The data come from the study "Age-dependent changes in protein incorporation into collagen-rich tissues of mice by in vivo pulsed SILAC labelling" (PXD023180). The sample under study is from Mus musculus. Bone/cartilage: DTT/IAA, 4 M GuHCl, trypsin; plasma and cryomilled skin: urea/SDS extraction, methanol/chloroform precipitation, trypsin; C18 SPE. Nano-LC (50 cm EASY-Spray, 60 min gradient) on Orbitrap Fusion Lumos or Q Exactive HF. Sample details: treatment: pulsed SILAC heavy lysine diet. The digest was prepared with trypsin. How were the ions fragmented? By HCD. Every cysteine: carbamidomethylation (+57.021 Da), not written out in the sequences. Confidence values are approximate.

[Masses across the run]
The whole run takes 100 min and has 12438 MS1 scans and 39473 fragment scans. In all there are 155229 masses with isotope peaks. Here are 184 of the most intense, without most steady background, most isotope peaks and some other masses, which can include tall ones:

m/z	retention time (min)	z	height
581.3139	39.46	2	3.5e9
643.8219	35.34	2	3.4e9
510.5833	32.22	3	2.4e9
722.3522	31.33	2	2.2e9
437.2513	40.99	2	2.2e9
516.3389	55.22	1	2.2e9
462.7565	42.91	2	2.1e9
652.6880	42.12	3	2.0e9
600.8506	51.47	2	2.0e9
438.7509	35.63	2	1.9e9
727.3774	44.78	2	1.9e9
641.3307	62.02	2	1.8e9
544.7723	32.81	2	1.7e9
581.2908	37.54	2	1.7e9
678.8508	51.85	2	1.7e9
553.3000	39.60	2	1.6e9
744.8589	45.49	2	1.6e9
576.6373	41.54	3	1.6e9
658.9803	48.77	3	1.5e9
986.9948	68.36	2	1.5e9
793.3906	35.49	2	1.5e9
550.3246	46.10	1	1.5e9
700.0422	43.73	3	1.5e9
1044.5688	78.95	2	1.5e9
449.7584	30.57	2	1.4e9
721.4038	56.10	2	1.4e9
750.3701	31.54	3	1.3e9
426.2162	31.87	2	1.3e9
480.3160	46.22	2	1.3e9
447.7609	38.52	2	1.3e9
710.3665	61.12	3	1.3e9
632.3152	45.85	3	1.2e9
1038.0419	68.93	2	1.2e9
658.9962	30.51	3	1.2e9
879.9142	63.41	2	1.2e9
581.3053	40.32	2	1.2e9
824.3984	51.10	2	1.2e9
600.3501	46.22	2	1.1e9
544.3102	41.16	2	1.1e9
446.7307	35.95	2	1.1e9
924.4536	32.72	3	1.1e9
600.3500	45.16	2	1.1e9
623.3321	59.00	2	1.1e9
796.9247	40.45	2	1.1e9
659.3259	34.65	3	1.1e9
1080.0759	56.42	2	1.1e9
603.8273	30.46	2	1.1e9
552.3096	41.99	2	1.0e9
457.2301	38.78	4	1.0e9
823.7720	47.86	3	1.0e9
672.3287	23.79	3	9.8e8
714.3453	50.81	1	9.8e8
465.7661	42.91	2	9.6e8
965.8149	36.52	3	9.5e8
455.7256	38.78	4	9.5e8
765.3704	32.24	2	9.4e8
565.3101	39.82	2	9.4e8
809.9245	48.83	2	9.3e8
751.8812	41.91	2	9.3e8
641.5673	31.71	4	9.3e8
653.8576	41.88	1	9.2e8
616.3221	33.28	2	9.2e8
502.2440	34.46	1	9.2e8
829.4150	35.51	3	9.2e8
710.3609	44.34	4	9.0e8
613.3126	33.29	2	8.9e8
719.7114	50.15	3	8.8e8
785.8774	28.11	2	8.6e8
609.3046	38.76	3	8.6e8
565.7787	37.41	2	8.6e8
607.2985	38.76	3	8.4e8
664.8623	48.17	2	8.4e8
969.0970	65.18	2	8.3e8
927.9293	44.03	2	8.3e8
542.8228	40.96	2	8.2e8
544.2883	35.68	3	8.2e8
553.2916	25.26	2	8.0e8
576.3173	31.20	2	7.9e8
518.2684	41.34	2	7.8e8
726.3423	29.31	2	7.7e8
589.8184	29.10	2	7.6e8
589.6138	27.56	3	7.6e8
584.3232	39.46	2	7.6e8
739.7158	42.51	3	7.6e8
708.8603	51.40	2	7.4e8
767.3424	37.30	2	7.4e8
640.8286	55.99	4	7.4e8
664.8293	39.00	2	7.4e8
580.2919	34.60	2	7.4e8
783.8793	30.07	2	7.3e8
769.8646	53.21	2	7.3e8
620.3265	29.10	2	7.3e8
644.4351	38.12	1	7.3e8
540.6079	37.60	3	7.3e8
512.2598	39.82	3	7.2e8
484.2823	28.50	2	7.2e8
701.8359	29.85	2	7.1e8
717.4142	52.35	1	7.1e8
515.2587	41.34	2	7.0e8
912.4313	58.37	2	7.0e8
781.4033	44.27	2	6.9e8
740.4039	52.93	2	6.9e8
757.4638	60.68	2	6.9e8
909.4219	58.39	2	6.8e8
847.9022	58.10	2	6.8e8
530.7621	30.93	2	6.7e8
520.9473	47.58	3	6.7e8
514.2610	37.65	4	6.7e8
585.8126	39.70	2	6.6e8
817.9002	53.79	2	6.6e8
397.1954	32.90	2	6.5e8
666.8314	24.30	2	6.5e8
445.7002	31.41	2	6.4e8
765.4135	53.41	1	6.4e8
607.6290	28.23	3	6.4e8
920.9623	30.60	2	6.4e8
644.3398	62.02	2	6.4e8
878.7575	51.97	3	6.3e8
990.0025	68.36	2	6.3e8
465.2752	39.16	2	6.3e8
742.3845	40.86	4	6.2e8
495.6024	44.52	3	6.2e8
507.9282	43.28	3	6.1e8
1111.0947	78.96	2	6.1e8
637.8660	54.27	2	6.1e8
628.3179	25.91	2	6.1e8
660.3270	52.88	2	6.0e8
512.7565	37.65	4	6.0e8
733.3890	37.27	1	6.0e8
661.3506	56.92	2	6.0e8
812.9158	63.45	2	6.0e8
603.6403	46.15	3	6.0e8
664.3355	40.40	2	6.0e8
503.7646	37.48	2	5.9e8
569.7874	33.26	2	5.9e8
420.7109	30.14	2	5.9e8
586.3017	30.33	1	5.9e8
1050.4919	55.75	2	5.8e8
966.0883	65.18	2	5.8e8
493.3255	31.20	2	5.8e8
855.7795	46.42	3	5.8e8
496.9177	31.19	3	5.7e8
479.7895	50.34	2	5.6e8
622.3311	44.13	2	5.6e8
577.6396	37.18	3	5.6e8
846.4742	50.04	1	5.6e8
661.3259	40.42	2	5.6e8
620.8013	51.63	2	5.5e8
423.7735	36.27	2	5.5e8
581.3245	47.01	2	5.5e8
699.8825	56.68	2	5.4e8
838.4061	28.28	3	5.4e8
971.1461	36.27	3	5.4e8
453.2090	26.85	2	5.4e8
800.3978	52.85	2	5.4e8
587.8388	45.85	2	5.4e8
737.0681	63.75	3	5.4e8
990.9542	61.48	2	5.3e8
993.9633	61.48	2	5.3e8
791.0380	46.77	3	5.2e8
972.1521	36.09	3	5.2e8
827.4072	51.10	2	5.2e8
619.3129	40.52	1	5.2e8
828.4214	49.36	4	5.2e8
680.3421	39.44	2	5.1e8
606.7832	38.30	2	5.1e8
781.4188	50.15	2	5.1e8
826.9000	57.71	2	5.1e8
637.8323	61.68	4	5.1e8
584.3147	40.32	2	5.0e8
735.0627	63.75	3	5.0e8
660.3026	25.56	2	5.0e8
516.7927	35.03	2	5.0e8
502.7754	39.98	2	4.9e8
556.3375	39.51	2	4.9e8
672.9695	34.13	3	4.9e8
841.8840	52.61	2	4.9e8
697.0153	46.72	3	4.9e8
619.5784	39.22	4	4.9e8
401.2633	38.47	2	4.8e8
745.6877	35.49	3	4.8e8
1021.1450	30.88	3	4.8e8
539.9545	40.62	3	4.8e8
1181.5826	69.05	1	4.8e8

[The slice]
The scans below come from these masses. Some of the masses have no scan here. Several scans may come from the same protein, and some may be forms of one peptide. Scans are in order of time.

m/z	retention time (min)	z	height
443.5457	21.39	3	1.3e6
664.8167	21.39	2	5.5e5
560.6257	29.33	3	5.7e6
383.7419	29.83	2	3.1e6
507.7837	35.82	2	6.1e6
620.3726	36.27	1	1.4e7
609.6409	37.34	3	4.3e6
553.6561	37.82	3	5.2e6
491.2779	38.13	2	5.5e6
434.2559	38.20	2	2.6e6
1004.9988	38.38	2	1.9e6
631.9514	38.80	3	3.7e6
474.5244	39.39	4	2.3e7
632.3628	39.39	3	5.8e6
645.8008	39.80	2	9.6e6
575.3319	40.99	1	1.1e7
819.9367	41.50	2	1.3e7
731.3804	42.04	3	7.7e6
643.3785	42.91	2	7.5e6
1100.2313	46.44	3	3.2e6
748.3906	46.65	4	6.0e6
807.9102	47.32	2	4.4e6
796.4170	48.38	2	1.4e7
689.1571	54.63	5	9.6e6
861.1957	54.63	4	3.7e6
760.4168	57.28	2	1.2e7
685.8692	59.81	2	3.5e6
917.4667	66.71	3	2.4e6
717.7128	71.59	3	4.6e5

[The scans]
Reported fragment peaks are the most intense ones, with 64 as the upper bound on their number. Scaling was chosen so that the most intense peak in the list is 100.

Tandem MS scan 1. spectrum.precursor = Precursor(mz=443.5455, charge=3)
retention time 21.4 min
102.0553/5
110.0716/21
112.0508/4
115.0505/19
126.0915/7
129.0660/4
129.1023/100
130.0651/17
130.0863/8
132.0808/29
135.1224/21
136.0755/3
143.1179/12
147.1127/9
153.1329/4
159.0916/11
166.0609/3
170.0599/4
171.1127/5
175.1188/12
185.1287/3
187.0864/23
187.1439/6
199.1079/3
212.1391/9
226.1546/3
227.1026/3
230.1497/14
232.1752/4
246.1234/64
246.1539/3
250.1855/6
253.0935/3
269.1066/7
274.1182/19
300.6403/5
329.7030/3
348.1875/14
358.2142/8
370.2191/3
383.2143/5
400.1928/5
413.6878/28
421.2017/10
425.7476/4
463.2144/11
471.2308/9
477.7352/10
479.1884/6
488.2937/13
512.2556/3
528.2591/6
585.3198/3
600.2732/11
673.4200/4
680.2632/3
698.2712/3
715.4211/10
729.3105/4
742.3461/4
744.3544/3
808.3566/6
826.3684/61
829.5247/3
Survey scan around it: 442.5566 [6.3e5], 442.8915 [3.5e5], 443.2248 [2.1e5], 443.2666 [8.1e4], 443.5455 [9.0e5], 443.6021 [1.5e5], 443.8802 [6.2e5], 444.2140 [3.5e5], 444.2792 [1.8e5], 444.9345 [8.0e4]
Annotation:
y1 +K: 147.1127
y4 +GGS: 348.1875
y5 +D: 463.2144
y6 +H: 600.2732
y6^2+: 300.6403
y7 +E: 729.3105
y8 +P: 826.3684
y8^2+: 413.6878
y9^2+ +K: 477.7352
y10^2+ +T: 528.2591
b2 +SW: 274.1182
y1-18: 129.1023
y1-17: 130.0863
y8-18: 808.3566
a2: 246.1234
int. PEHD: 479.1884
imm E: 102.0553
imm H: 110.0716
imm W: 159.0916
Proposed peptide: SWTKPEHDGGSK
Conf.: firm

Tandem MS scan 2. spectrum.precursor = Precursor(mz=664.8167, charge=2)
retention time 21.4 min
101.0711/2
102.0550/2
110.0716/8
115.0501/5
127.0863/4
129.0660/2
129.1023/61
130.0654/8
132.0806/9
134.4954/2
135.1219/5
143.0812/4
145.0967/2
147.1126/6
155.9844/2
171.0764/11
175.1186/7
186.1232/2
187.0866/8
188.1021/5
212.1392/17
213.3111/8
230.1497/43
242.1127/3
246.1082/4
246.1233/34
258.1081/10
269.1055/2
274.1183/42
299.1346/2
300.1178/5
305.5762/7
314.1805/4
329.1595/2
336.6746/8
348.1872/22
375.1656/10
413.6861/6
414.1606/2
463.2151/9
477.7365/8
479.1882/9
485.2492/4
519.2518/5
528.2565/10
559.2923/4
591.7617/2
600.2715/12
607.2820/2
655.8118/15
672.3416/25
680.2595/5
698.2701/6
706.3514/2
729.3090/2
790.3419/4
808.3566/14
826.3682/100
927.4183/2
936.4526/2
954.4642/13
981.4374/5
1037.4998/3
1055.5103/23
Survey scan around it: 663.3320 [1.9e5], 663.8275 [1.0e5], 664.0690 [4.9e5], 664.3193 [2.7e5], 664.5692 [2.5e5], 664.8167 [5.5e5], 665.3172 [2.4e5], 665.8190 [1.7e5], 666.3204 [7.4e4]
The same neutral mass as scan 1, at another charge and at about the same time. Recurring here: that scan's y4, y5, y6, y7, y8, y8^2+, y9^2+ and y10^2+.
Annotation:
y1 +K: 147.1126
y4 +GGS: 348.1872
y5 +D: 463.2151
y6 +H: 600.2715
y7 +E: 729.3090
y8 +P: 826.3682
y8^2+: 413.6861
y9 +K: 954.4642
y9^2+: 477.7365
y10 +T: 1055.5103
y10^2+: 528.2565
b2 +SW: 274.1183
b3 +T: 375.1656
b8: 981.4374
b11^2+ +GGS: 591.7617
y1-18: 129.1023
y8-18: 808.3566
y9-18: 936.4526
y10-18: 1037.4998
y10-18^2+: 519.2518
b4-18: 485.2492
a2: 246.1233
prec-18^2+: 655.8118
int. GG: 115.0501
int. TK-18: 212.1392
int. TK: 230.1497
int. PEHD: 479.1882
imm E: 102.0550
imm H: 110.0716
Proposed peptide: SWTKPEHDGGSK
Conf.: firm

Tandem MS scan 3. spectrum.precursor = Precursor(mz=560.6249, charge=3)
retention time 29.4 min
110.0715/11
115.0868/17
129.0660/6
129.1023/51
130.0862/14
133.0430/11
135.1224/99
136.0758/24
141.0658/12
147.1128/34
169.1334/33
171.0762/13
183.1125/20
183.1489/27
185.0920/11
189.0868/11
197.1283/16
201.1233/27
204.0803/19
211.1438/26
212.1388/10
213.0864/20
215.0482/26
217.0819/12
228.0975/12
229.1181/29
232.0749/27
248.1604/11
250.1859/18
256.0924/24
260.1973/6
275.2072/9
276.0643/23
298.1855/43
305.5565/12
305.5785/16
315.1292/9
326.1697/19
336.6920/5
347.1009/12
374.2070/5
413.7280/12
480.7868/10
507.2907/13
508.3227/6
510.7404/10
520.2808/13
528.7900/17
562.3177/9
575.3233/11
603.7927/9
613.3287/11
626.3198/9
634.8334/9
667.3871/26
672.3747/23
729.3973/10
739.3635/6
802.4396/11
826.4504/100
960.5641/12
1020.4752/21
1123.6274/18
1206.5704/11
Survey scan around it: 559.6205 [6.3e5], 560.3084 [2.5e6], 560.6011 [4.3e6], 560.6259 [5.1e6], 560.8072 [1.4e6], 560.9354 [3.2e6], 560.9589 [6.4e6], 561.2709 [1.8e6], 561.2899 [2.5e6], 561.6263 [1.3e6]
Annotation:
y2 +PK[Label:13C(6)]: 250.1859
y5 +PNN: 575.3233
y6 +P: 672.3747
y6^2+: 336.6920
y7 +G: 729.3973
y8 +P: 826.4504
y8^2+: 413.7280
y9 +K[Label:13C(6)]: 960.5641
y9^2+: 480.7868
y10 +Y: 1123.6274
y10^2+: 562.3177
y12^2+ +PI: 667.3871
b2 +AC: 232.0749
b3 +D: 347.1009
y1-18: 135.1224
a2: 204.0803
int. DPI: 326.1697
int. PIY: 374.2070
int. PIYK[Label:13C(6)]: 508.3227
imm C(cam): 133.0430
imm Y: 136.0758
Proposed peptide: ACDPIYK[Label:13C(6)]PGPPNNPK[Label:13C(6)]
Conf.: firm

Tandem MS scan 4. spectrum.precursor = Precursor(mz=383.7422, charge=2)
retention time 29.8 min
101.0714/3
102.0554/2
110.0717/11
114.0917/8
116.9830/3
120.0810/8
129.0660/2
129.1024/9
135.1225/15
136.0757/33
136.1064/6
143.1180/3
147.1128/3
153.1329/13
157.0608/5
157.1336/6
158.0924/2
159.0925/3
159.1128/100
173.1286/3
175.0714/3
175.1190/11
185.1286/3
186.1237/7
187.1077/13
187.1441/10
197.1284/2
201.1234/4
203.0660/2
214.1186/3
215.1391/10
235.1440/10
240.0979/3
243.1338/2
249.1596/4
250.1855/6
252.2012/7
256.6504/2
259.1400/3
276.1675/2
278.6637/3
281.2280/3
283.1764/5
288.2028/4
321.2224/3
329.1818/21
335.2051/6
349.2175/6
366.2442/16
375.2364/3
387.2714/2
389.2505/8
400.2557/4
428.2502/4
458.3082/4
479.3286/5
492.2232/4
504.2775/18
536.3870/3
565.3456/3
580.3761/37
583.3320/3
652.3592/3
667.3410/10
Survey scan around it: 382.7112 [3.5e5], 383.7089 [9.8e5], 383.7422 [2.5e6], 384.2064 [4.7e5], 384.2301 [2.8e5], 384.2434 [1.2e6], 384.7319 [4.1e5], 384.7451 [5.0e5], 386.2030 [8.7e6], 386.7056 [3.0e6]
Annotation:
y1 +K[Label:13C(6)]: 153.1329
y2 +V: 252.2012
y3 +N: 366.2442
y4 +I: 479.3286
y5 +T: 580.3761
b2 +SV: 187.1077
y1-18: 135.1225
y1-17: 136.1064
y3-17: 349.2175
a2: 159.1128
int. TIN: 329.1818
int. VTIN: 428.2502
Proposed peptide: SVTINVK[Label:13C(6)]
Conf.: firm

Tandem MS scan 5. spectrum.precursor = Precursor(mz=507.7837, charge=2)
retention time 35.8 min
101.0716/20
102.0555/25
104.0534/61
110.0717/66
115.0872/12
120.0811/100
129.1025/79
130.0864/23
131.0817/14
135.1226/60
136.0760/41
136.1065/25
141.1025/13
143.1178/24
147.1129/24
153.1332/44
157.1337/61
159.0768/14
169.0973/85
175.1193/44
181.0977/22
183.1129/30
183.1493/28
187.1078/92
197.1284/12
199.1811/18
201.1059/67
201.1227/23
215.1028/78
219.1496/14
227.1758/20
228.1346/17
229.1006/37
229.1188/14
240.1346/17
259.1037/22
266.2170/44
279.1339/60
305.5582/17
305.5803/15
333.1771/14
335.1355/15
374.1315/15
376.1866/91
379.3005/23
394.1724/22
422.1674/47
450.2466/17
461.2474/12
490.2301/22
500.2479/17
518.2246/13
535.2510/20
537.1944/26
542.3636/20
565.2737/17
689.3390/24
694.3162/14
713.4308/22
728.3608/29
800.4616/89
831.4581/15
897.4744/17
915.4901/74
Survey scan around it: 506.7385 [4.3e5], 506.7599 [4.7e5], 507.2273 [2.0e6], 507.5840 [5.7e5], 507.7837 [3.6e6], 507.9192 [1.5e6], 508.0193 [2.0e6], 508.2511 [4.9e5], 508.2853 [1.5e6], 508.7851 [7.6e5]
Annotation:
y1 +K[Label:13C(6)]: 153.1332
y2 +L: 266.2170
y3 +I: 379.3005
y4 +Y: 542.3636
y6 +GN: 713.4308
y7 +S: 800.4616
y8 +D: 915.4901
b2 +VD: 215.1028
y1-18: 135.1226
y1-17: 136.1065
y8-18: 897.4744
a2: 187.1078
int. SGN: 259.1037
int. GNY: 335.1355
int. DSGN: 374.1315
int. SGNY: 422.1674
imm Y: 136.0760
Proposed peptide: VDSGNYILK[Label:13C(6)]
Conf.: firm

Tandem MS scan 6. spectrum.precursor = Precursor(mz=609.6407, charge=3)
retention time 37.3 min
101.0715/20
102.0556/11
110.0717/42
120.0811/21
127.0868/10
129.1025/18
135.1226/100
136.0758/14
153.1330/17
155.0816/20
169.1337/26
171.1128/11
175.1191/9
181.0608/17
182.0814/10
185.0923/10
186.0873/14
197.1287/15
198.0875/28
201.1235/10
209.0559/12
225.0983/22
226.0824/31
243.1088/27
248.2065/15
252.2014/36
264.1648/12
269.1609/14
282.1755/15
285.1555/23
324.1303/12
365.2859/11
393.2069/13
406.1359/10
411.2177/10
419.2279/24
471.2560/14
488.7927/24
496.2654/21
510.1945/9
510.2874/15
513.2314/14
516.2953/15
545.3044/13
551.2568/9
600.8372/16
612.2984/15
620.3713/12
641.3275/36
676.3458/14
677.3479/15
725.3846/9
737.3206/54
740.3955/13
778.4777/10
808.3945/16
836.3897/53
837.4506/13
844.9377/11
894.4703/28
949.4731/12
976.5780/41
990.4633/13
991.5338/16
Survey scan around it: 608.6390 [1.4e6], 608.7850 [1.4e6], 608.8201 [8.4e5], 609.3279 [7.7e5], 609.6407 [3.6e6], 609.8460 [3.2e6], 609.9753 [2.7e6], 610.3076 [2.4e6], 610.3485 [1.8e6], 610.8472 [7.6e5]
Annotation:
y1 +K[Label:13C(6)]: 153.1330
y2 +E: 282.1755
y3 +E: 411.2177
y4 +V: 510.2874
y5 +M: 641.3275
y6 +V: 740.3955
y7 +P: 837.4506
y7^2+: 419.2279
y8 +G: 894.4703
y9^2+ +P: 496.2654
b4: 285.1555
b6 +EH: 551.2568
b8 +AD: 737.3206
b9 +V: 836.3897
b11 +PG: 990.4633
y1-18: 135.1226
y2-18: 264.1648
y3-18: 393.2069
a2: 101.0715
a9: 808.3945
int. GEH: 324.1303
imm E: 102.0556
imm H: 110.0717
Proposed peptide: AGVGEHADVPGPVMVEEK[Label:13C(6)]
Conf.: firm

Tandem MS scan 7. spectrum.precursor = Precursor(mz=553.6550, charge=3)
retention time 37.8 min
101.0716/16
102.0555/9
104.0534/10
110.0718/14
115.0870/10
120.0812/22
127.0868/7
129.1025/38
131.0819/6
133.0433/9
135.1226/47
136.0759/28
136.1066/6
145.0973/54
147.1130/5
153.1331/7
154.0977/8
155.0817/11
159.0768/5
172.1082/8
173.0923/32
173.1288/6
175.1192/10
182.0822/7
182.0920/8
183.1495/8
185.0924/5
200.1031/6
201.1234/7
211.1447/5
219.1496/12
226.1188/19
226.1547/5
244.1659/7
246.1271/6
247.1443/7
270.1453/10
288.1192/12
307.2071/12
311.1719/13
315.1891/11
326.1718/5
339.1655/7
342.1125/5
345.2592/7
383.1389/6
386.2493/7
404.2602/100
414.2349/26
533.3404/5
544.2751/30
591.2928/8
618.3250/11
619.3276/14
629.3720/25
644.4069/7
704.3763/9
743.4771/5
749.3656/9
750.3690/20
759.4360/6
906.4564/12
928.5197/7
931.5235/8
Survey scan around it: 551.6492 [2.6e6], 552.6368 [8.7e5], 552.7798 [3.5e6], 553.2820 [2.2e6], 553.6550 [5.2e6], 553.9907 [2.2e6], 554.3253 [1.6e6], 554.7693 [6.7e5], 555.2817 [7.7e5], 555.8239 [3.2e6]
Annotation:
y1 +K[Label:13C(6)]: 153.1331
y3 +PG: 307.2071
y4 +P: 404.2602
y6 +PQ: 629.3720
y6^2+: 315.1891
y9 +AEV: 928.5197
b2 +TA: 173.0923
b3 +D: 288.1192
b9: 931.5235
y1-18: 135.1226
y1-17: 136.1066
y4-18: 386.2493
b2-18: 155.0817
a2: 145.0973
int. DPI: 326.1718
int. PIK[Label:13C(6)]: 345.2592
int. PIK[Label:13C(6)]VAE: 644.4069
imm Q: 101.0716
imm E: 102.0555
Proposed peptide: TADPIK[Label:13C(6)]VAEVPQPPGK[Label:13C(6)]
Conf.: firm

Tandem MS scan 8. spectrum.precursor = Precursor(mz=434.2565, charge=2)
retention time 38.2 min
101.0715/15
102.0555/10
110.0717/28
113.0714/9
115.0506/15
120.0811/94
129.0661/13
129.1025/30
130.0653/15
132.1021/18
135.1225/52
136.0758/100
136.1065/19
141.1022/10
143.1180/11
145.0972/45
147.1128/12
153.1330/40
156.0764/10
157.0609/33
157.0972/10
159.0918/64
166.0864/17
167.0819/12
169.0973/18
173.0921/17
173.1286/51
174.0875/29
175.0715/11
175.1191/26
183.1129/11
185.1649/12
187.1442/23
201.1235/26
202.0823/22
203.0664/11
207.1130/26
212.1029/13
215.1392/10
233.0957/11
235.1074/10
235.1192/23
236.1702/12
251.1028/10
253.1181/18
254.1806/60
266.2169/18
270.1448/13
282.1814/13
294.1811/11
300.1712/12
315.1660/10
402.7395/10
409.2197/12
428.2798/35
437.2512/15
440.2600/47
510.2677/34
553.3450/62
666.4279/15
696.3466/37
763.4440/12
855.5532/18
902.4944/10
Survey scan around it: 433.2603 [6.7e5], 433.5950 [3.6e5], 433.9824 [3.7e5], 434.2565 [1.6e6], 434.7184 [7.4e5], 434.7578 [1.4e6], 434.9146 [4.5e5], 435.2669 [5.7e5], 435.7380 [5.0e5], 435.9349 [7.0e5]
Annotation:
y1 +K[Label:13C(6)]: 153.1330
y2 +T: 254.1806
y3 +W: 440.2600
y4 +L: 553.3450
y5 +I: 666.4279
b2 +NS: 202.0823
b3 +I: 315.1660
y1-18: 135.1225
y1-17: 136.1065
y2-18: 236.1702
a2: 174.0875
imm W: 159.0918
Proposed peptide: NSILWTK[Label:13C(6)]
Conf.: firm

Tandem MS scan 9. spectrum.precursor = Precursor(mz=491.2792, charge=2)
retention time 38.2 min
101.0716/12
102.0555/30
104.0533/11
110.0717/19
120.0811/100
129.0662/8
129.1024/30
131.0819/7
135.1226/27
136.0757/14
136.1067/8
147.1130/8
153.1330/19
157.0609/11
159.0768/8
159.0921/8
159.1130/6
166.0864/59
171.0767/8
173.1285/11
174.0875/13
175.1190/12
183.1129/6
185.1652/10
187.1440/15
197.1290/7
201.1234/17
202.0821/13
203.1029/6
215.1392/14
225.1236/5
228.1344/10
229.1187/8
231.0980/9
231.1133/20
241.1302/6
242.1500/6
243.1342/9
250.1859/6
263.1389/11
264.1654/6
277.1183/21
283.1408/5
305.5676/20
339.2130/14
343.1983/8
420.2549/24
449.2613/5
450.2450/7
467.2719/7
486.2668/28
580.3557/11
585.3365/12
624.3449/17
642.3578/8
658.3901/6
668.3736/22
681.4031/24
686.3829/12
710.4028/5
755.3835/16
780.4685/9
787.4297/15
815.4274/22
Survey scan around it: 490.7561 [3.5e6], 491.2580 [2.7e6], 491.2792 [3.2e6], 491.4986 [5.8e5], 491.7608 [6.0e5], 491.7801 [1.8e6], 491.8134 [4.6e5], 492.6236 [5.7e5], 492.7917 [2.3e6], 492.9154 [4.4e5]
Annotation:
y1 +K[Label:13C(6)]: 153.1330
y2 +W: 339.2130
y3 +Q: 467.2719
y4 +L: 580.3557
y5 +T: 681.4031
y6 +V: 780.4685
b2 +NS: 202.0821
y1-18: 135.1226
y1-17: 136.1067
y3-18: 449.2613
y3-17: 450.2450
b3-18: 283.1408
a2: 174.0875
imm Q: 101.0716
imm W: 159.0921
Proposed peptide: NSVTLQWK[Label:13C(6)]
Conf.: good

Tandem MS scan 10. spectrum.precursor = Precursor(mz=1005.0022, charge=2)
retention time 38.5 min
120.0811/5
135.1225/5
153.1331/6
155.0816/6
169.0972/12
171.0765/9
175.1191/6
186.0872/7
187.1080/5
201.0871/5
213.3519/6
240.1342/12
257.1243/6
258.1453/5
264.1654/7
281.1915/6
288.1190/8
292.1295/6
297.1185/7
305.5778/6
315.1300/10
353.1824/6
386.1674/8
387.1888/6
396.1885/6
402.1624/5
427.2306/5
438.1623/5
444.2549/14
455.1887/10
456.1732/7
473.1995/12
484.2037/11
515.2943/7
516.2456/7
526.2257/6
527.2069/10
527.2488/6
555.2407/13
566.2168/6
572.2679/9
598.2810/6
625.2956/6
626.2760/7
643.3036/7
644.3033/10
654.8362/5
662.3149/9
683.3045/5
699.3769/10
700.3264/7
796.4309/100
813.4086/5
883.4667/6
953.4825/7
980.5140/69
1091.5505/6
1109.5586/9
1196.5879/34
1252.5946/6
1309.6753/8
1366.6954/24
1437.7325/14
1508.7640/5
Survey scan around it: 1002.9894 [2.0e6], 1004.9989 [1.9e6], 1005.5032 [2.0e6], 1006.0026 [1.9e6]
Annotation:
y1 +K[Label:13C(6)]: 153.1331
y2 +Q: 281.1915
y3 +Y: 444.2549
y4 +A: 515.2943
y6 +PS: 699.3769
y7 +P: 796.4309
y8 +S: 883.4667
y9 +P: 980.5140
y10 +E: 1109.5586
y11 +S: 1196.5879
y12 +L: 1309.6753
y13 +G: 1366.6954
y14 +A: 1437.7325
y15 +A: 1508.7640
b2 +VS: 187.1080
b3 +A: 258.1453
b4 +E: 387.1888
b6 +NA: 572.2679
b7 +A: 643.3036
b8 +G: 700.3264
b9 +L: 813.4086
y1-18: 135.1225
y2-17: 264.1654
y3-17: 427.2306
y10-18: 1091.5505
b2-18: 169.0972
b3-18: 240.1342
b5-17: 484.2037
b6-17: 555.2407
b7-18: 625.2956
b7-17: 626.2760
b8-17: 683.3045
int. NA: 186.0872
int. AE: 201.0871
int. NAA: 257.1243
int. SAE: 288.1190
int. YQ: 292.1295
int. AEN-18: 297.1185
int. AEN: 315.1300
int. PPSA: 353.1824
int. AENA: 386.1674
int. SAEN: 402.1624
int. PPSAY: 516.2456
int. PPSAYQ: 644.3033
Proposed peptide: VSAENAAGLSEPSPPSAYQK[Label:13C(6)]
Conf.: firm

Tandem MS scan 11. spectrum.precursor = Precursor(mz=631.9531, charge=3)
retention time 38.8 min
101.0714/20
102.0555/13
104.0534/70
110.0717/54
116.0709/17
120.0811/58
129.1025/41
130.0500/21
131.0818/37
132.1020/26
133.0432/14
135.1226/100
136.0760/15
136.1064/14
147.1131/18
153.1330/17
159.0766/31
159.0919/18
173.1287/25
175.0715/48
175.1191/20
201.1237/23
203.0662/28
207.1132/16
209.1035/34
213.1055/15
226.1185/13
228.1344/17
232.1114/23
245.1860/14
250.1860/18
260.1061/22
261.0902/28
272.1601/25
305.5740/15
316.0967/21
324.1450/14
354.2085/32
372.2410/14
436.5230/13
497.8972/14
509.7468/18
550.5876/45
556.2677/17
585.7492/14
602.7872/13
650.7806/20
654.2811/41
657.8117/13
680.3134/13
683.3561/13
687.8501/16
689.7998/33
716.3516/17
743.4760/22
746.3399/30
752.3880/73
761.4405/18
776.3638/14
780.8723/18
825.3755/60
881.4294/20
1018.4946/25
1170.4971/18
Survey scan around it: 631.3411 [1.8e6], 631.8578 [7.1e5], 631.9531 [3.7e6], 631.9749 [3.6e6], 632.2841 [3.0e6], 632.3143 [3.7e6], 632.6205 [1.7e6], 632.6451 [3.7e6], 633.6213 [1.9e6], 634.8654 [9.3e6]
Annotation:
y1 +K[Label:13C(6)]: 153.1330
y4 +GGS: 354.2085
y6 +SD: 556.2677
y8 +PV: 752.3880
y9 +E: 881.4294
y10 +H: 1018.4946
y10^2+: 509.7468
y11^2+ +W: 602.7872
y13^2+ +VQ: 716.3516
y14^2+ +E: 780.8723
b2 +DS: 203.0662
y1-18: 135.1226
y1-17: 136.1064
y5-18^2+: 226.1185
y12-18^2+: 657.8117
b3-18: 316.0967
a2: 175.0715
imm Q: 101.0714
imm E: 102.0555
imm M: 104.0534
imm H: 110.0717
imm W: 159.0919
Proposed peptide: DSMEVQWHEPVSDGGSK[Label:13C(6)]
Conf.: firm

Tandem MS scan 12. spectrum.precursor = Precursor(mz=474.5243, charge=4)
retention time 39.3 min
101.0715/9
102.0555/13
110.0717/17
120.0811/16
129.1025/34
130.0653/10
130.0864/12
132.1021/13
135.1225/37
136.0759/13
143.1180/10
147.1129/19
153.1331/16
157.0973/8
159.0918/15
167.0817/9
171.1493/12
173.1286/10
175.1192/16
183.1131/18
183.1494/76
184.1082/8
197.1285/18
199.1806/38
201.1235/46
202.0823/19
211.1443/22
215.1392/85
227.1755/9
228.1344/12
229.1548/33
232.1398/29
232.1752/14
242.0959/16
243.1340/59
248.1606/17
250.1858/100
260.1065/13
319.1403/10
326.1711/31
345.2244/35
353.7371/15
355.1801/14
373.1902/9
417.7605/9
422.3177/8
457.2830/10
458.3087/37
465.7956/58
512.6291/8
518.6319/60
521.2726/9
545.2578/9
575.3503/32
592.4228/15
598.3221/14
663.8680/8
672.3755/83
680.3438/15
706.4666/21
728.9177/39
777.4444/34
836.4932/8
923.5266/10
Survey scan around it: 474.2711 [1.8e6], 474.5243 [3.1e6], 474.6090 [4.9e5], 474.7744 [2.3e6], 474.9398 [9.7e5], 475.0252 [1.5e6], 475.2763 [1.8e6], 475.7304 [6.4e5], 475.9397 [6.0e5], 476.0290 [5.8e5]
Annotation:
y1 +K: 147.1129
y2 +T: 248.1606
y4 +SW: 521.2726
y12^2+: 672.3755
y13^2+ +I: 728.9177
y14^2+ +P: 777.4444
y14^3+: 518.6319
b2 +IE: 243.1340
y1-18: 129.1025
y1-17: 130.0864
y12-17^2+: 663.8680
a2: 215.1392
int. EVP: 326.1711
imm E: 102.0555
imm W: 159.0918
Proposed peptide: IEVPISGRPKPSISWTK
Conf.: good

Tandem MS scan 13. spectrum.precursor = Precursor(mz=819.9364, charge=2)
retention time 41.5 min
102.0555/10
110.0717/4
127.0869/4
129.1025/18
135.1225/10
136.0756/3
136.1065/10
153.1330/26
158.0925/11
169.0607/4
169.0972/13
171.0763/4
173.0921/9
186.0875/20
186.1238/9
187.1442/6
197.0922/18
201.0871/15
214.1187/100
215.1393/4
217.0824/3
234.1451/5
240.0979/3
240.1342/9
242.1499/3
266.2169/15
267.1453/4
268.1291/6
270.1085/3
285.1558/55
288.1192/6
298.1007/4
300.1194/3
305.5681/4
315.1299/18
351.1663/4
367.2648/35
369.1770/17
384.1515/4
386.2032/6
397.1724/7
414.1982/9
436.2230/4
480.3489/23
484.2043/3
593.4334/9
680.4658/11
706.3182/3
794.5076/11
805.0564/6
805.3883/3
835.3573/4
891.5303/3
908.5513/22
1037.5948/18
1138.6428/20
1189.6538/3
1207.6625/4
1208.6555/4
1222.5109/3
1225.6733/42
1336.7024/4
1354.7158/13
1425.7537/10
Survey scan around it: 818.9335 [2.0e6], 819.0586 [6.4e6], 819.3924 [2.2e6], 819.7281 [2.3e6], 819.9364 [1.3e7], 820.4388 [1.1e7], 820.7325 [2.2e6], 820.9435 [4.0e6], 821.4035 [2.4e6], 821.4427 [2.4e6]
Annotation:
y1 +K[Label:13C(6)]: 153.1330
y2 +I: 266.2169
y3 +T: 367.2648
y4 +L: 480.3489
y5 +L: 593.4334
y6 +S: 680.4658
y7 +N: 794.5076
y8 +N: 908.5513
y9 +E: 1037.5948
y10 +T: 1138.6428
y11 +S: 1225.6733
y12 +E: 1354.7158
y13 +A: 1425.7537
b2 +VN: 214.1187
b3 +A: 285.1558
b4 +E: 414.1982
y1-18: 135.1225
y1-17: 136.1065
y8-17: 891.5303
y11-18: 1207.6625
y11-17: 1208.6555
y12-18: 1336.7024
b2-17: 197.0922
b3-18: 267.1453
b3-17: 268.1291
b4-17: 397.1724
b5-17: 484.2043
a2: 186.1238
a4: 386.2032
int. NA-28: 158.0925
int. AE-28: 173.0921
int. NA: 186.0875
int. LT-28: 187.1442
int. AE: 201.0871
int. LT: 215.1393
int. ES: 217.0824
int. AES-18: 270.1085
int. AES: 288.1192
int. NAE: 315.1299
imm E: 102.0555
Proposed peptide: VNAESTENNSLLTIK[Label:13C(6)]
Conf.: firm

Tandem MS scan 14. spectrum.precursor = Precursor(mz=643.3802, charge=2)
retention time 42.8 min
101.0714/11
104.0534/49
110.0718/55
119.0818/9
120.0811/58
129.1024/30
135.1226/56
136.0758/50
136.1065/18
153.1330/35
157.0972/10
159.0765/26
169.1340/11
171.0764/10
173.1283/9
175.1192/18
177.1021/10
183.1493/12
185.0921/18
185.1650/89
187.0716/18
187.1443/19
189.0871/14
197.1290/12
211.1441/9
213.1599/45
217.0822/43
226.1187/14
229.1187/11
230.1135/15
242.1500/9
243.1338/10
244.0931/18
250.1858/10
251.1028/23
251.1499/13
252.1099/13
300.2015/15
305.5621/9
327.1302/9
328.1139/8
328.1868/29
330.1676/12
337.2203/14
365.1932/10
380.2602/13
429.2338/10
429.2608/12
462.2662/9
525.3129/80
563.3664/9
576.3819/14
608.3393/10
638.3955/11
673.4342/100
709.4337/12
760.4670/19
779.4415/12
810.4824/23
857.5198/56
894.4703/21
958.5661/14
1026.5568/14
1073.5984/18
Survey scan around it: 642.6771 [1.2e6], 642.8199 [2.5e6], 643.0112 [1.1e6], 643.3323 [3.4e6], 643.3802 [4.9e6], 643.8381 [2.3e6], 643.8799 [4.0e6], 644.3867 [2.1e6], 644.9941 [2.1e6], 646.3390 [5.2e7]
Annotation:
y1 +K[Label:13C(6)]: 153.1330
y3 +NL: 380.2602
y5 +PV: 576.3819
y6 +P: 673.4342
y6^2+: 337.2203
y7 +S: 760.4670
y8 +P: 857.5198
y8^2+: 429.2608
y9 +T: 958.5661
y10 +D: 1073.5984
b2 +VL: 213.1599
b3 +D: 328.1868
b4 +T: 429.2338
y1-18: 135.1226
y1-17: 136.1065
a2: 185.1650
int. LDT: 330.1676
Proposed peptide: VLDTPSPPVNLK[Label:13C(6)]
Conf.: firm

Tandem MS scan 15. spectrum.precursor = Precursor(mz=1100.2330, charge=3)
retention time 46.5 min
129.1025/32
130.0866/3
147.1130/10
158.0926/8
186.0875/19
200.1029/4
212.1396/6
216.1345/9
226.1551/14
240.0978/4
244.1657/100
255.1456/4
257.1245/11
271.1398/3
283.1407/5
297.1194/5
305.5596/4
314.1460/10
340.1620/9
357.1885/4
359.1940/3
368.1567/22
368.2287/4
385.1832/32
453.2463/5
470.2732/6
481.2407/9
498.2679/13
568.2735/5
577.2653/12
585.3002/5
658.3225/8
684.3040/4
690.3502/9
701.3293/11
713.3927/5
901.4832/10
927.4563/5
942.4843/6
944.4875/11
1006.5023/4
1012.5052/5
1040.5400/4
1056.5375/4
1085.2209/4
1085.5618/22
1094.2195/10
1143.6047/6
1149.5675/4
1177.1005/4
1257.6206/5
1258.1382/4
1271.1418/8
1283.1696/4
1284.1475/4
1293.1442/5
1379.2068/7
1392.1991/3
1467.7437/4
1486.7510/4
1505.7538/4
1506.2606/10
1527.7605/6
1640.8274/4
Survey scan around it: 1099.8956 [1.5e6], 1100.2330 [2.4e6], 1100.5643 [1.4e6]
Annotation:
y1 +K: 147.1130
y2 +P: 244.1657
y3 +D: 359.1940
y5 +SM: 577.2653
y6 +I: 690.3502
b2 +NA: 186.0875
b3 +A: 257.1245
b4 +G: 314.1460
b5 +A: 385.1832
b6 +I: 498.2679
b7 +S: 585.3002
b8 +K: 713.3927
b11 +PSD: 1012.5052
b16: 1467.7437
b21^2+: 1006.5023
b24^2+ +VEL: 1177.1005
y1-18: 129.1025
y1-17: 130.0866
y2-18: 226.1551
b3-17: 240.0978
b4-17: 297.1194
b5-17: 368.1567
b6-17: 481.2407
b7-17: 568.2735
a2: 158.0926
a5: 357.1885
a6: 470.2732
int. AAG: 200.1029
int. SK: 216.1345
int. AAGA: 271.1398
Proposed peptide: NAAGAISKPSDSTGPITAKDEVELPRISMDPK with an M+3 precursor
Conf.: firm

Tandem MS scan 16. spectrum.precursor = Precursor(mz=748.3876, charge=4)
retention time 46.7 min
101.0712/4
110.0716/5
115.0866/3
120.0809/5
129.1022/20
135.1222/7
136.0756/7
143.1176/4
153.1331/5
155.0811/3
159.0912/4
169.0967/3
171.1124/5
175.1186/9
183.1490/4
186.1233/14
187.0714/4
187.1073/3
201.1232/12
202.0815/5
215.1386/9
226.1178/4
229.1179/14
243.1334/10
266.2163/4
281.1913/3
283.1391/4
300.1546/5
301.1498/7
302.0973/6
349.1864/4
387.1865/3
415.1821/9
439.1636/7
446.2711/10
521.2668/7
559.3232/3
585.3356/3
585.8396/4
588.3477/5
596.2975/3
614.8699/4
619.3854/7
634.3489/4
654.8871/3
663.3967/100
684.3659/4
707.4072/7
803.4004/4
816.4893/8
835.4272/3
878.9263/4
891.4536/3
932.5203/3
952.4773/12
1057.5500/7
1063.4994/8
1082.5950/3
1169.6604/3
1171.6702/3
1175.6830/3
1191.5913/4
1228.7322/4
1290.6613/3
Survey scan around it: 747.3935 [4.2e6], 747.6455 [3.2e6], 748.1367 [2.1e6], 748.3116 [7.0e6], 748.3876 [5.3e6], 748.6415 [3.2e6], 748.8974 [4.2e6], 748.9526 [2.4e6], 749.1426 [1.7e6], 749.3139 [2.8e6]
Annotation:
y1 +R: 175.1186
y5: 521.2668
y6 +L: 634.3489
y8 +QE: 891.4536
y10 +GD: 1063.4994
y11 +K: 1191.5913
y11^2+: 596.2975
y12 +V: 1290.6613
y17^2+: 952.4773
y19^2+ +PI: 1057.5500
b2 +ID: 229.1179
b3 +A: 300.1546
b4 +D: 415.1821
b13-18^2+: 684.3659
a2: 201.1232
a4: 387.1865
int. KGD: 301.1498
int. DAD: 302.0973
int. YGK: 349.1864
imm Q: 101.0712
imm Y: 136.0756
imm W: 159.0912
Proposed peptide: IDADIYGKPIPTTQWVKGDQELSSTAR with an M+1 precursor
Conf.: good

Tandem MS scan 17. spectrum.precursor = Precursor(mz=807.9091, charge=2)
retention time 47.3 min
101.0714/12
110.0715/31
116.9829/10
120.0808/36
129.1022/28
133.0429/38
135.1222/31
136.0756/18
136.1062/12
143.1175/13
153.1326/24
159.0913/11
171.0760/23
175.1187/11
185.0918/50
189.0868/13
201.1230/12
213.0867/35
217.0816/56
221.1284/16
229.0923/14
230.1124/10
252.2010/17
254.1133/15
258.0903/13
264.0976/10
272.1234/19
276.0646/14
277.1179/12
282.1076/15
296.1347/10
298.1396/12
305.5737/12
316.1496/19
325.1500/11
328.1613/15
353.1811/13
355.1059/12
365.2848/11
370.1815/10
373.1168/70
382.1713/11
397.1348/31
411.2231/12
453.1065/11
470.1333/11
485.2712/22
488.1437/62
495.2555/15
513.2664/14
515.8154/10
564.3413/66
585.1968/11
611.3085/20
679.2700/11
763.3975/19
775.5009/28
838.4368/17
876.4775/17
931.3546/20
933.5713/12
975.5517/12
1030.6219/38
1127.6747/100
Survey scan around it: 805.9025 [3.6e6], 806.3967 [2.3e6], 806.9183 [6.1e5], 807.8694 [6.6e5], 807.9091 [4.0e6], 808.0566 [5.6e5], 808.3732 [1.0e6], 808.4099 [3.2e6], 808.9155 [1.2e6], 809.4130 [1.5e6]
Annotation:
y1 +K[Label:13C(6)]: 153.1326
y2 +V: 252.2010
y3 +I: 365.2848
y7: 775.5009
y9 +GT: 933.5713
y10 +P: 1030.6219
y10^2+: 515.8154
y11 +P: 1127.6747
y11^2+: 564.3413
b2 +DP: 213.0867
b3 +C: 373.1168
b4 +D: 488.1437
b5 +P: 585.1968
y1-18: 135.1222
y1-17: 136.1062
b3-18: 355.1059
b4-18: 470.1333
a2: 185.0918
int. PC: 258.0903
int. CD: 276.0646
int. PEA: 298.1396
int. PPGT: 353.1811
int. PEAI: 411.2231
imm C(cam): 133.0429
Proposed peptide: DPCDPPGTPEAIIVK[Label:13C(6)]
Conf.: firm

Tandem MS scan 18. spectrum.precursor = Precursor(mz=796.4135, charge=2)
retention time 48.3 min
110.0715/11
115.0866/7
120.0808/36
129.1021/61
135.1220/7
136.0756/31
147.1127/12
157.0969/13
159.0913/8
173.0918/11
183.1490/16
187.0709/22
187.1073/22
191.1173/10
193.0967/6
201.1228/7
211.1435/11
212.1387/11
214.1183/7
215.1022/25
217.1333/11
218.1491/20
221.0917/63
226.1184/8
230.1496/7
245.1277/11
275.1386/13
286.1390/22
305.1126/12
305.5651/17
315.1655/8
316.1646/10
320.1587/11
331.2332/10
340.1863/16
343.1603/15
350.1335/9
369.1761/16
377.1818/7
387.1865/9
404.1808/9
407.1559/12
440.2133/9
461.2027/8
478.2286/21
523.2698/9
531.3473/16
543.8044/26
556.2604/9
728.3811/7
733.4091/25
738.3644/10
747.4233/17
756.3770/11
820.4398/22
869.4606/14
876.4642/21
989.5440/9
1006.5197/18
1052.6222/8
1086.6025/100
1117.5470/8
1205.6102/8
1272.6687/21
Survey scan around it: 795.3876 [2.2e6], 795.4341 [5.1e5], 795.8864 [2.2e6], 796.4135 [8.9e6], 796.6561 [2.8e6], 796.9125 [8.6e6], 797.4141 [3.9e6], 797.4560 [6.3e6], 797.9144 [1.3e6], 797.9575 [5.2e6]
Annotation:
y1 +K: 147.1127
y2 +A: 218.1491
y3 +I: 331.2332
y5 +SL: 531.3473
y7 +SE: 747.4233
y8 +E: 876.4642
y9 +L: 989.5440
y10 +P: 1086.6025
y10^2+: 543.8044
y12 +GE: 1272.6687
b2 +YG: 221.0917
b3 +V: 320.1587
b4 +G: 377.1818
y1-18: 129.1021
y2-17: 201.1228
a2: 193.0967
int. GVG: 214.1183
int. VGE: 286.1390
int. EPL: 340.1863
int. GVGE: 343.1603
int. PLESE: 556.2604
imm Y: 136.0756
Proposed peptide: YGVGEPLESESLIAK
Conf.: firm

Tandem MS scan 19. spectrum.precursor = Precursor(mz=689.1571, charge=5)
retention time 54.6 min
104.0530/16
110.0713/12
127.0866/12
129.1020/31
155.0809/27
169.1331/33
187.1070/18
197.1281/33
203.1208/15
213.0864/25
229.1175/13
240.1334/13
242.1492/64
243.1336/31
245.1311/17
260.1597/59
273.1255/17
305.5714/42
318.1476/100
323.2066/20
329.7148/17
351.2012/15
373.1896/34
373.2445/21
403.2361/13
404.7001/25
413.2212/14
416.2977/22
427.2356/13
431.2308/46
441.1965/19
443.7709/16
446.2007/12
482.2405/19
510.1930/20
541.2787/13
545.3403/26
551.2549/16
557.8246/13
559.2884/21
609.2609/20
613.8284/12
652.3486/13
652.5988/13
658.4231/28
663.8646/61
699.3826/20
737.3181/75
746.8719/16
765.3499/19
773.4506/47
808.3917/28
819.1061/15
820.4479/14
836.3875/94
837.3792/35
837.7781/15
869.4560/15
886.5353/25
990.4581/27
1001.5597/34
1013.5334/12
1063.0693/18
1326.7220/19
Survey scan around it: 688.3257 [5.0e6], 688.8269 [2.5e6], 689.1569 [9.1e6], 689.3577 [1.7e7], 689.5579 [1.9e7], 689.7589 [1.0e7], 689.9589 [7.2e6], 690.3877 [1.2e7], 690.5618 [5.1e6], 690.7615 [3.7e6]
Compared with scan 6, this peptide measures about 1614.85 Da heavier. Shared peaks include scan 6's b6, b8, b9 and b11.
Annotation:
y3 +LRK: 416.2977
y4 +E: 545.3403
y5 +L: 658.4231
y5^2+: 329.7148
y6 +D: 773.4506
y7 +L: 886.5353
y7^2+: 443.7709
y8 +D: 1001.5597
y9^2+ +I: 557.8246
y11 +PD: 1326.7220
y11^2+: 663.8646
y12^2+ +A: 699.3826
y14^2+ +LE: 820.4479
y17^2+ +EEK: 1013.5334
y18^2+ +V: 1063.0693
y23^3+: 869.4560
b6: 551.2549
b8 +AD: 737.3181
b9 +V: 836.3875
b11 +PG: 990.4581
y1-18: 129.1020
a9: 808.3917
int. VPGP: 351.2012
int. PVMV: 427.2356
int. PDID: 441.1965
int. PGPVM: 482.2405
imm M: 104.0530
imm H: 110.0713
Proposed peptide: AGVGEHADVPGPVMVEEKLEAPDIDLDLELRK
Conf.: firm

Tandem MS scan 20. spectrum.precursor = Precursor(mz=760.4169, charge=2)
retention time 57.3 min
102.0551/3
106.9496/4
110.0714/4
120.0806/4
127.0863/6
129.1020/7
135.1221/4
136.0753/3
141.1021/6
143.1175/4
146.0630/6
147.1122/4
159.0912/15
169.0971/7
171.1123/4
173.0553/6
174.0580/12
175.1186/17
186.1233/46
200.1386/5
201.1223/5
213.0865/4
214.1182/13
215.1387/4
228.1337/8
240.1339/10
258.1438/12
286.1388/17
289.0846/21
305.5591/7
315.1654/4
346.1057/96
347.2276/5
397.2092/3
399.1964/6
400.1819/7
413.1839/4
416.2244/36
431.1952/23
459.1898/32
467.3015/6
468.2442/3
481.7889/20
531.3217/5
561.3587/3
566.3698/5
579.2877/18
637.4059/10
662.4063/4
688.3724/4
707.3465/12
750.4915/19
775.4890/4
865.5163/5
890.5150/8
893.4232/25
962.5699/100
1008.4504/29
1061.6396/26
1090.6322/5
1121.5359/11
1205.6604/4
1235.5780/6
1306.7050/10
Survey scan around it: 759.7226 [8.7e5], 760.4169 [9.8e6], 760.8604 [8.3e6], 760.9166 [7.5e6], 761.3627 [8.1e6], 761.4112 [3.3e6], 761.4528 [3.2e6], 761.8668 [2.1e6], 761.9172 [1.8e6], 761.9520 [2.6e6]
Annotation:
y1 +K: 147.1122
y3 +SI: 347.2276
y5 +TL: 561.3587
y6 +T: 662.4063
y7 +L: 775.4890
y8 +D: 890.5150
y10 +SL: 1090.6322
y11 +D: 1205.6604
y12 +T: 1306.7050
b2 +NV: 214.1182
b3 +T: 315.1654
y1-18: 129.1020
a2: 186.1233
Proposed peptide: NVTDSLDLTTLSIK
Conf.: good

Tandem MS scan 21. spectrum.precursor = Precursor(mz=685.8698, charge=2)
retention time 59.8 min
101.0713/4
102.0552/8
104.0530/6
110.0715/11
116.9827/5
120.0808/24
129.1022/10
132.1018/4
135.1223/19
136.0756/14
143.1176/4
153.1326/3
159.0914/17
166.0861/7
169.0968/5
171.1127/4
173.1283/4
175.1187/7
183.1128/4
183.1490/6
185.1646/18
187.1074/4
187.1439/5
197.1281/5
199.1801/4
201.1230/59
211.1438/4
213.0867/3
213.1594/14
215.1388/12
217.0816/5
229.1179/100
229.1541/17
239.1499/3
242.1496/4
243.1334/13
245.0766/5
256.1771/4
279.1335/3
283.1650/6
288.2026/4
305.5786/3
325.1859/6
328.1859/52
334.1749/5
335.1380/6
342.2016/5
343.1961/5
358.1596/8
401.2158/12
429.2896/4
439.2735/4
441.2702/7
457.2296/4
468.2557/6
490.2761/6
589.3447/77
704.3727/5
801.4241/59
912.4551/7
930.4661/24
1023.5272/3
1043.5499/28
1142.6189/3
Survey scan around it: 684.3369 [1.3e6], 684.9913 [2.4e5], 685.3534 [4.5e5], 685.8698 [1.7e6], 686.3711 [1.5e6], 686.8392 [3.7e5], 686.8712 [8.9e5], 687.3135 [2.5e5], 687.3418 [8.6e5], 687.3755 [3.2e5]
Annotation:
y1 +F: 166.0861
y3 +PA: 334.1749
y4 +R: 490.2761
y5 +V: 589.3447
y6 +D: 704.3727
y7 +P: 801.4241
y7^2+: 401.2158
y8 +E: 930.4661
y9 +I: 1043.5499
y10 +V: 1142.6189
b2 +DL: 229.1179
b3 +V: 328.1859
b4 +I: 441.2702
y8-18: 912.4551
a2: 201.1230
int. PA: 169.0968
int. LV-28: 185.1646
int. PD: 213.0867
int. LV: 213.1594
int. IE-28: 215.1388
int. IE: 243.1334
int. VR: 256.1771
int. VIE: 342.2016
int. PDVR: 468.2557
imm E: 102.0552
imm F: 120.0808
Proposed peptide: DLVIEPDVRPAF
Conf.: firm

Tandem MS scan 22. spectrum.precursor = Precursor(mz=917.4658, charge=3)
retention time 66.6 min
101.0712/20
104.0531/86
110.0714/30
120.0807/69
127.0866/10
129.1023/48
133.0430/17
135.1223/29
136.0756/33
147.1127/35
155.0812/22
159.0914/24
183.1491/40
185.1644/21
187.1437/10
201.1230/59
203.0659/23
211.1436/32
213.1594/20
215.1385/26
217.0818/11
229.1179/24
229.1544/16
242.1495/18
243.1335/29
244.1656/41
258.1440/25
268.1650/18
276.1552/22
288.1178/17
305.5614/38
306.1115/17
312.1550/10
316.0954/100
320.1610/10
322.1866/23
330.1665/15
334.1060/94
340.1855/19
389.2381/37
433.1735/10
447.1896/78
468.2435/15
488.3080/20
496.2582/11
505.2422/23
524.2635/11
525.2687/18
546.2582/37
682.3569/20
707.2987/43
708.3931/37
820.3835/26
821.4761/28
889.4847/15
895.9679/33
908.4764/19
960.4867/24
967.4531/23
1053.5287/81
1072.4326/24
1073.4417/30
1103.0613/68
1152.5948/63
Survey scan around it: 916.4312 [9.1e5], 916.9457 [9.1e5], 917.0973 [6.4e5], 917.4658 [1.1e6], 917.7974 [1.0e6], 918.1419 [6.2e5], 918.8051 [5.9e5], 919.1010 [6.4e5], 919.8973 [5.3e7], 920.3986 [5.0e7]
Annotation:
y1 +K: 147.1127
y2 +E: 276.1552
y3 +L: 389.2381
y4 +V: 488.3080
y6 +GY: 708.3931
y7 +L: 821.4761
y17^2+: 895.9679
y18^2+ +E: 960.4867
y19^2+ +W: 1053.5287
y20^2+ +V: 1103.0613
y21^2+ +V: 1152.5948
b2 +DS: 203.0659
b3 +M: 334.1060
b4 +I: 447.1896
b5 +V: 546.2582
y1-18: 129.1023
y2-18: 258.1440
b3-18: 316.0954
a3: 306.1115
int. IV-28: 185.1644
int. IV: 213.1594
int. EI-28: 215.1385
int. SE: 217.0818
int. EI: 243.1335
int. SEI-18: 312.1550
int. GYV: 320.1610
int. SEI: 330.1665
imm M: 104.0531
imm Y: 136.0756
imm W: 159.0914
Proposed peptide: DSMIVVWERPASDGGSEILGYVLEK
Conf.: firm

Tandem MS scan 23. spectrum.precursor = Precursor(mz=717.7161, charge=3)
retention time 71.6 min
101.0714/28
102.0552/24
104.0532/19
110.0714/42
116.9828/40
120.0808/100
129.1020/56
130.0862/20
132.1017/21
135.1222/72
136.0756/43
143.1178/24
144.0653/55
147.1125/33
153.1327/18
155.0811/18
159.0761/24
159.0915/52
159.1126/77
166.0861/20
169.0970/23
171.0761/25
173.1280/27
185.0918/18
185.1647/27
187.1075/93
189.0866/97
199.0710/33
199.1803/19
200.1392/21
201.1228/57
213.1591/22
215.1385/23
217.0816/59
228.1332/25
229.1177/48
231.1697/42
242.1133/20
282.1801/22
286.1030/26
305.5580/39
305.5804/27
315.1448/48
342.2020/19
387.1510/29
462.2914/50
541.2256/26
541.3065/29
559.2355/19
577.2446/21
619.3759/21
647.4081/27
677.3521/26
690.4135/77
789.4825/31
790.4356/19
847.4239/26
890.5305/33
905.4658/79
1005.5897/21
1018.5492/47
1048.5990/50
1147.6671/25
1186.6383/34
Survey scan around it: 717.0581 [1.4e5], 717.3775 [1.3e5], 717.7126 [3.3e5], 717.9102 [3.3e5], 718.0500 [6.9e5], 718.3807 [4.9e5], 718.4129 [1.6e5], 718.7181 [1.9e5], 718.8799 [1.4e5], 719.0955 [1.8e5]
Annotation:
y1 +K: 147.1125
y4 +TTI: 462.2914
y5 +R[Deamidated]: 619.3759
y6 +A: 690.4135
y7 +V: 789.4825
y8 +T: 890.5305
y10 +SA: 1048.5990
y11 +V: 1147.6671
y19^2+: 1018.5492
b2 +DT: 217.0816
b6: 577.2446
y1-18: 129.1020
y1-17: 130.0862
b2-18: 199.0710
b3-18: 286.1030
b4-18: 387.1510
b6-18: 559.2355
a2: 189.0866
imm Q: 101.0714
imm W: 159.0915
Proposed peptide: DTSTTAWQIVSATVAR[Deamidated]TTIK
Conf.: good

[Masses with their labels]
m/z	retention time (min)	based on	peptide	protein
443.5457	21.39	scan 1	SWTKPEHDGGSK	Ttn
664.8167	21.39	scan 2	SWTKPEHDGGSK	Ttn
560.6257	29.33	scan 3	ACDPIYK[Label:13C(6)]PGPPNNPK[Label:13C(6)]	Ttn
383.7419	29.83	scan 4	SVTINVK[Label:13C(6)]	Ttn
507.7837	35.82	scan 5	VDSGNYILK[Label:13C(6)]	Ttn
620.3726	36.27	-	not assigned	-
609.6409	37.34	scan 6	AGVGEHADVPGPVMVEEK[Label:13C(6)]	Ttn
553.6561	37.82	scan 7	TADPIK[Label:13C(6)]VAEVPQPPGK[Label:13C(6)]	Ttn
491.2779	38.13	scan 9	NSVTLQWK[Label:13C(6)]	Ttn
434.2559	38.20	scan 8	NSILWTK[Label:13C(6)]	Ttn
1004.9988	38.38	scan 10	VSAENAAGLSEPSPPSAYQK[Label:13C(6)]	Ttn
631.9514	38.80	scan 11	DSMEVQWHEPVSDGGSK[Label:13C(6)]	Ttn
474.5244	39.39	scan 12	IEVPISGRPKPSISWTK	Ttn
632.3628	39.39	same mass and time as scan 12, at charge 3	IEVPISGRPKPSISWTK	Ttn
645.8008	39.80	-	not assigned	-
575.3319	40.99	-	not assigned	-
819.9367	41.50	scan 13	VNAESTENNSLLTIK[Label:13C(6)]	Ttn
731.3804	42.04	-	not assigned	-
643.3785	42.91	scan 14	VLDTPSPPVNLK[Label:13C(6)]	Ttn
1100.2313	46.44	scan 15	NAAGAISKPSDSTGPITAKDEVELPRISMDPK with an M+3 precursor	Ttn
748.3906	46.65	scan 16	IDADIYGKPIPTTQWVKGDQELSSTAR with an M+1 precursor	Ttn
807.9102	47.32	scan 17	DPCDPPGTPEAIIVK[Label:13C(6)]	Ttn
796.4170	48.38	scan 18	YGVGEPLESESLIAK	Ttn
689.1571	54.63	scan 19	AGVGEHADVPGPVMVEEKLEAPDIDLDLELRK	Ttn
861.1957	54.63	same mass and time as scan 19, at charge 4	AGVGEHADVPGPVMVEEKLEAPDIDLDLELRK	Ttn
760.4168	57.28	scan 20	NVTDSLDLTTLSIK	Ttn
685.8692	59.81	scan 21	DLVIEPDVRPAF	Ttn
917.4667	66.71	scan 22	DSMIVVWERPASDGGSEILGYVLEK	Ttn
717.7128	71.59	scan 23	DTSTTAWQIVSATVAR[Deamidated]TTIK	Ttn

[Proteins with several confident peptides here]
- Scans 1, 2, 3, 4, 5, 6, 7, 8, 9, 10, 11, 12, 13, 14, 15, 16, 17, 18, 19, 20, 21, 22 and 23: 22 peptides of Titin (Ttn, A2ASS6). These scans cover residues 23983-23997, 24071-24090, 24144-24160, 24242-24249, 24352-24378, 24398-24406, 24415-24421, 24506-24520, 24540-24564, 24600-24634, 24708-24739, 24819-24830, 24910-24925, 24939-24950, 25014-25025, 25038-25054, 25066-25079, 25254-25260, 25308-25322 and 25388-25419 of its 35213 residues.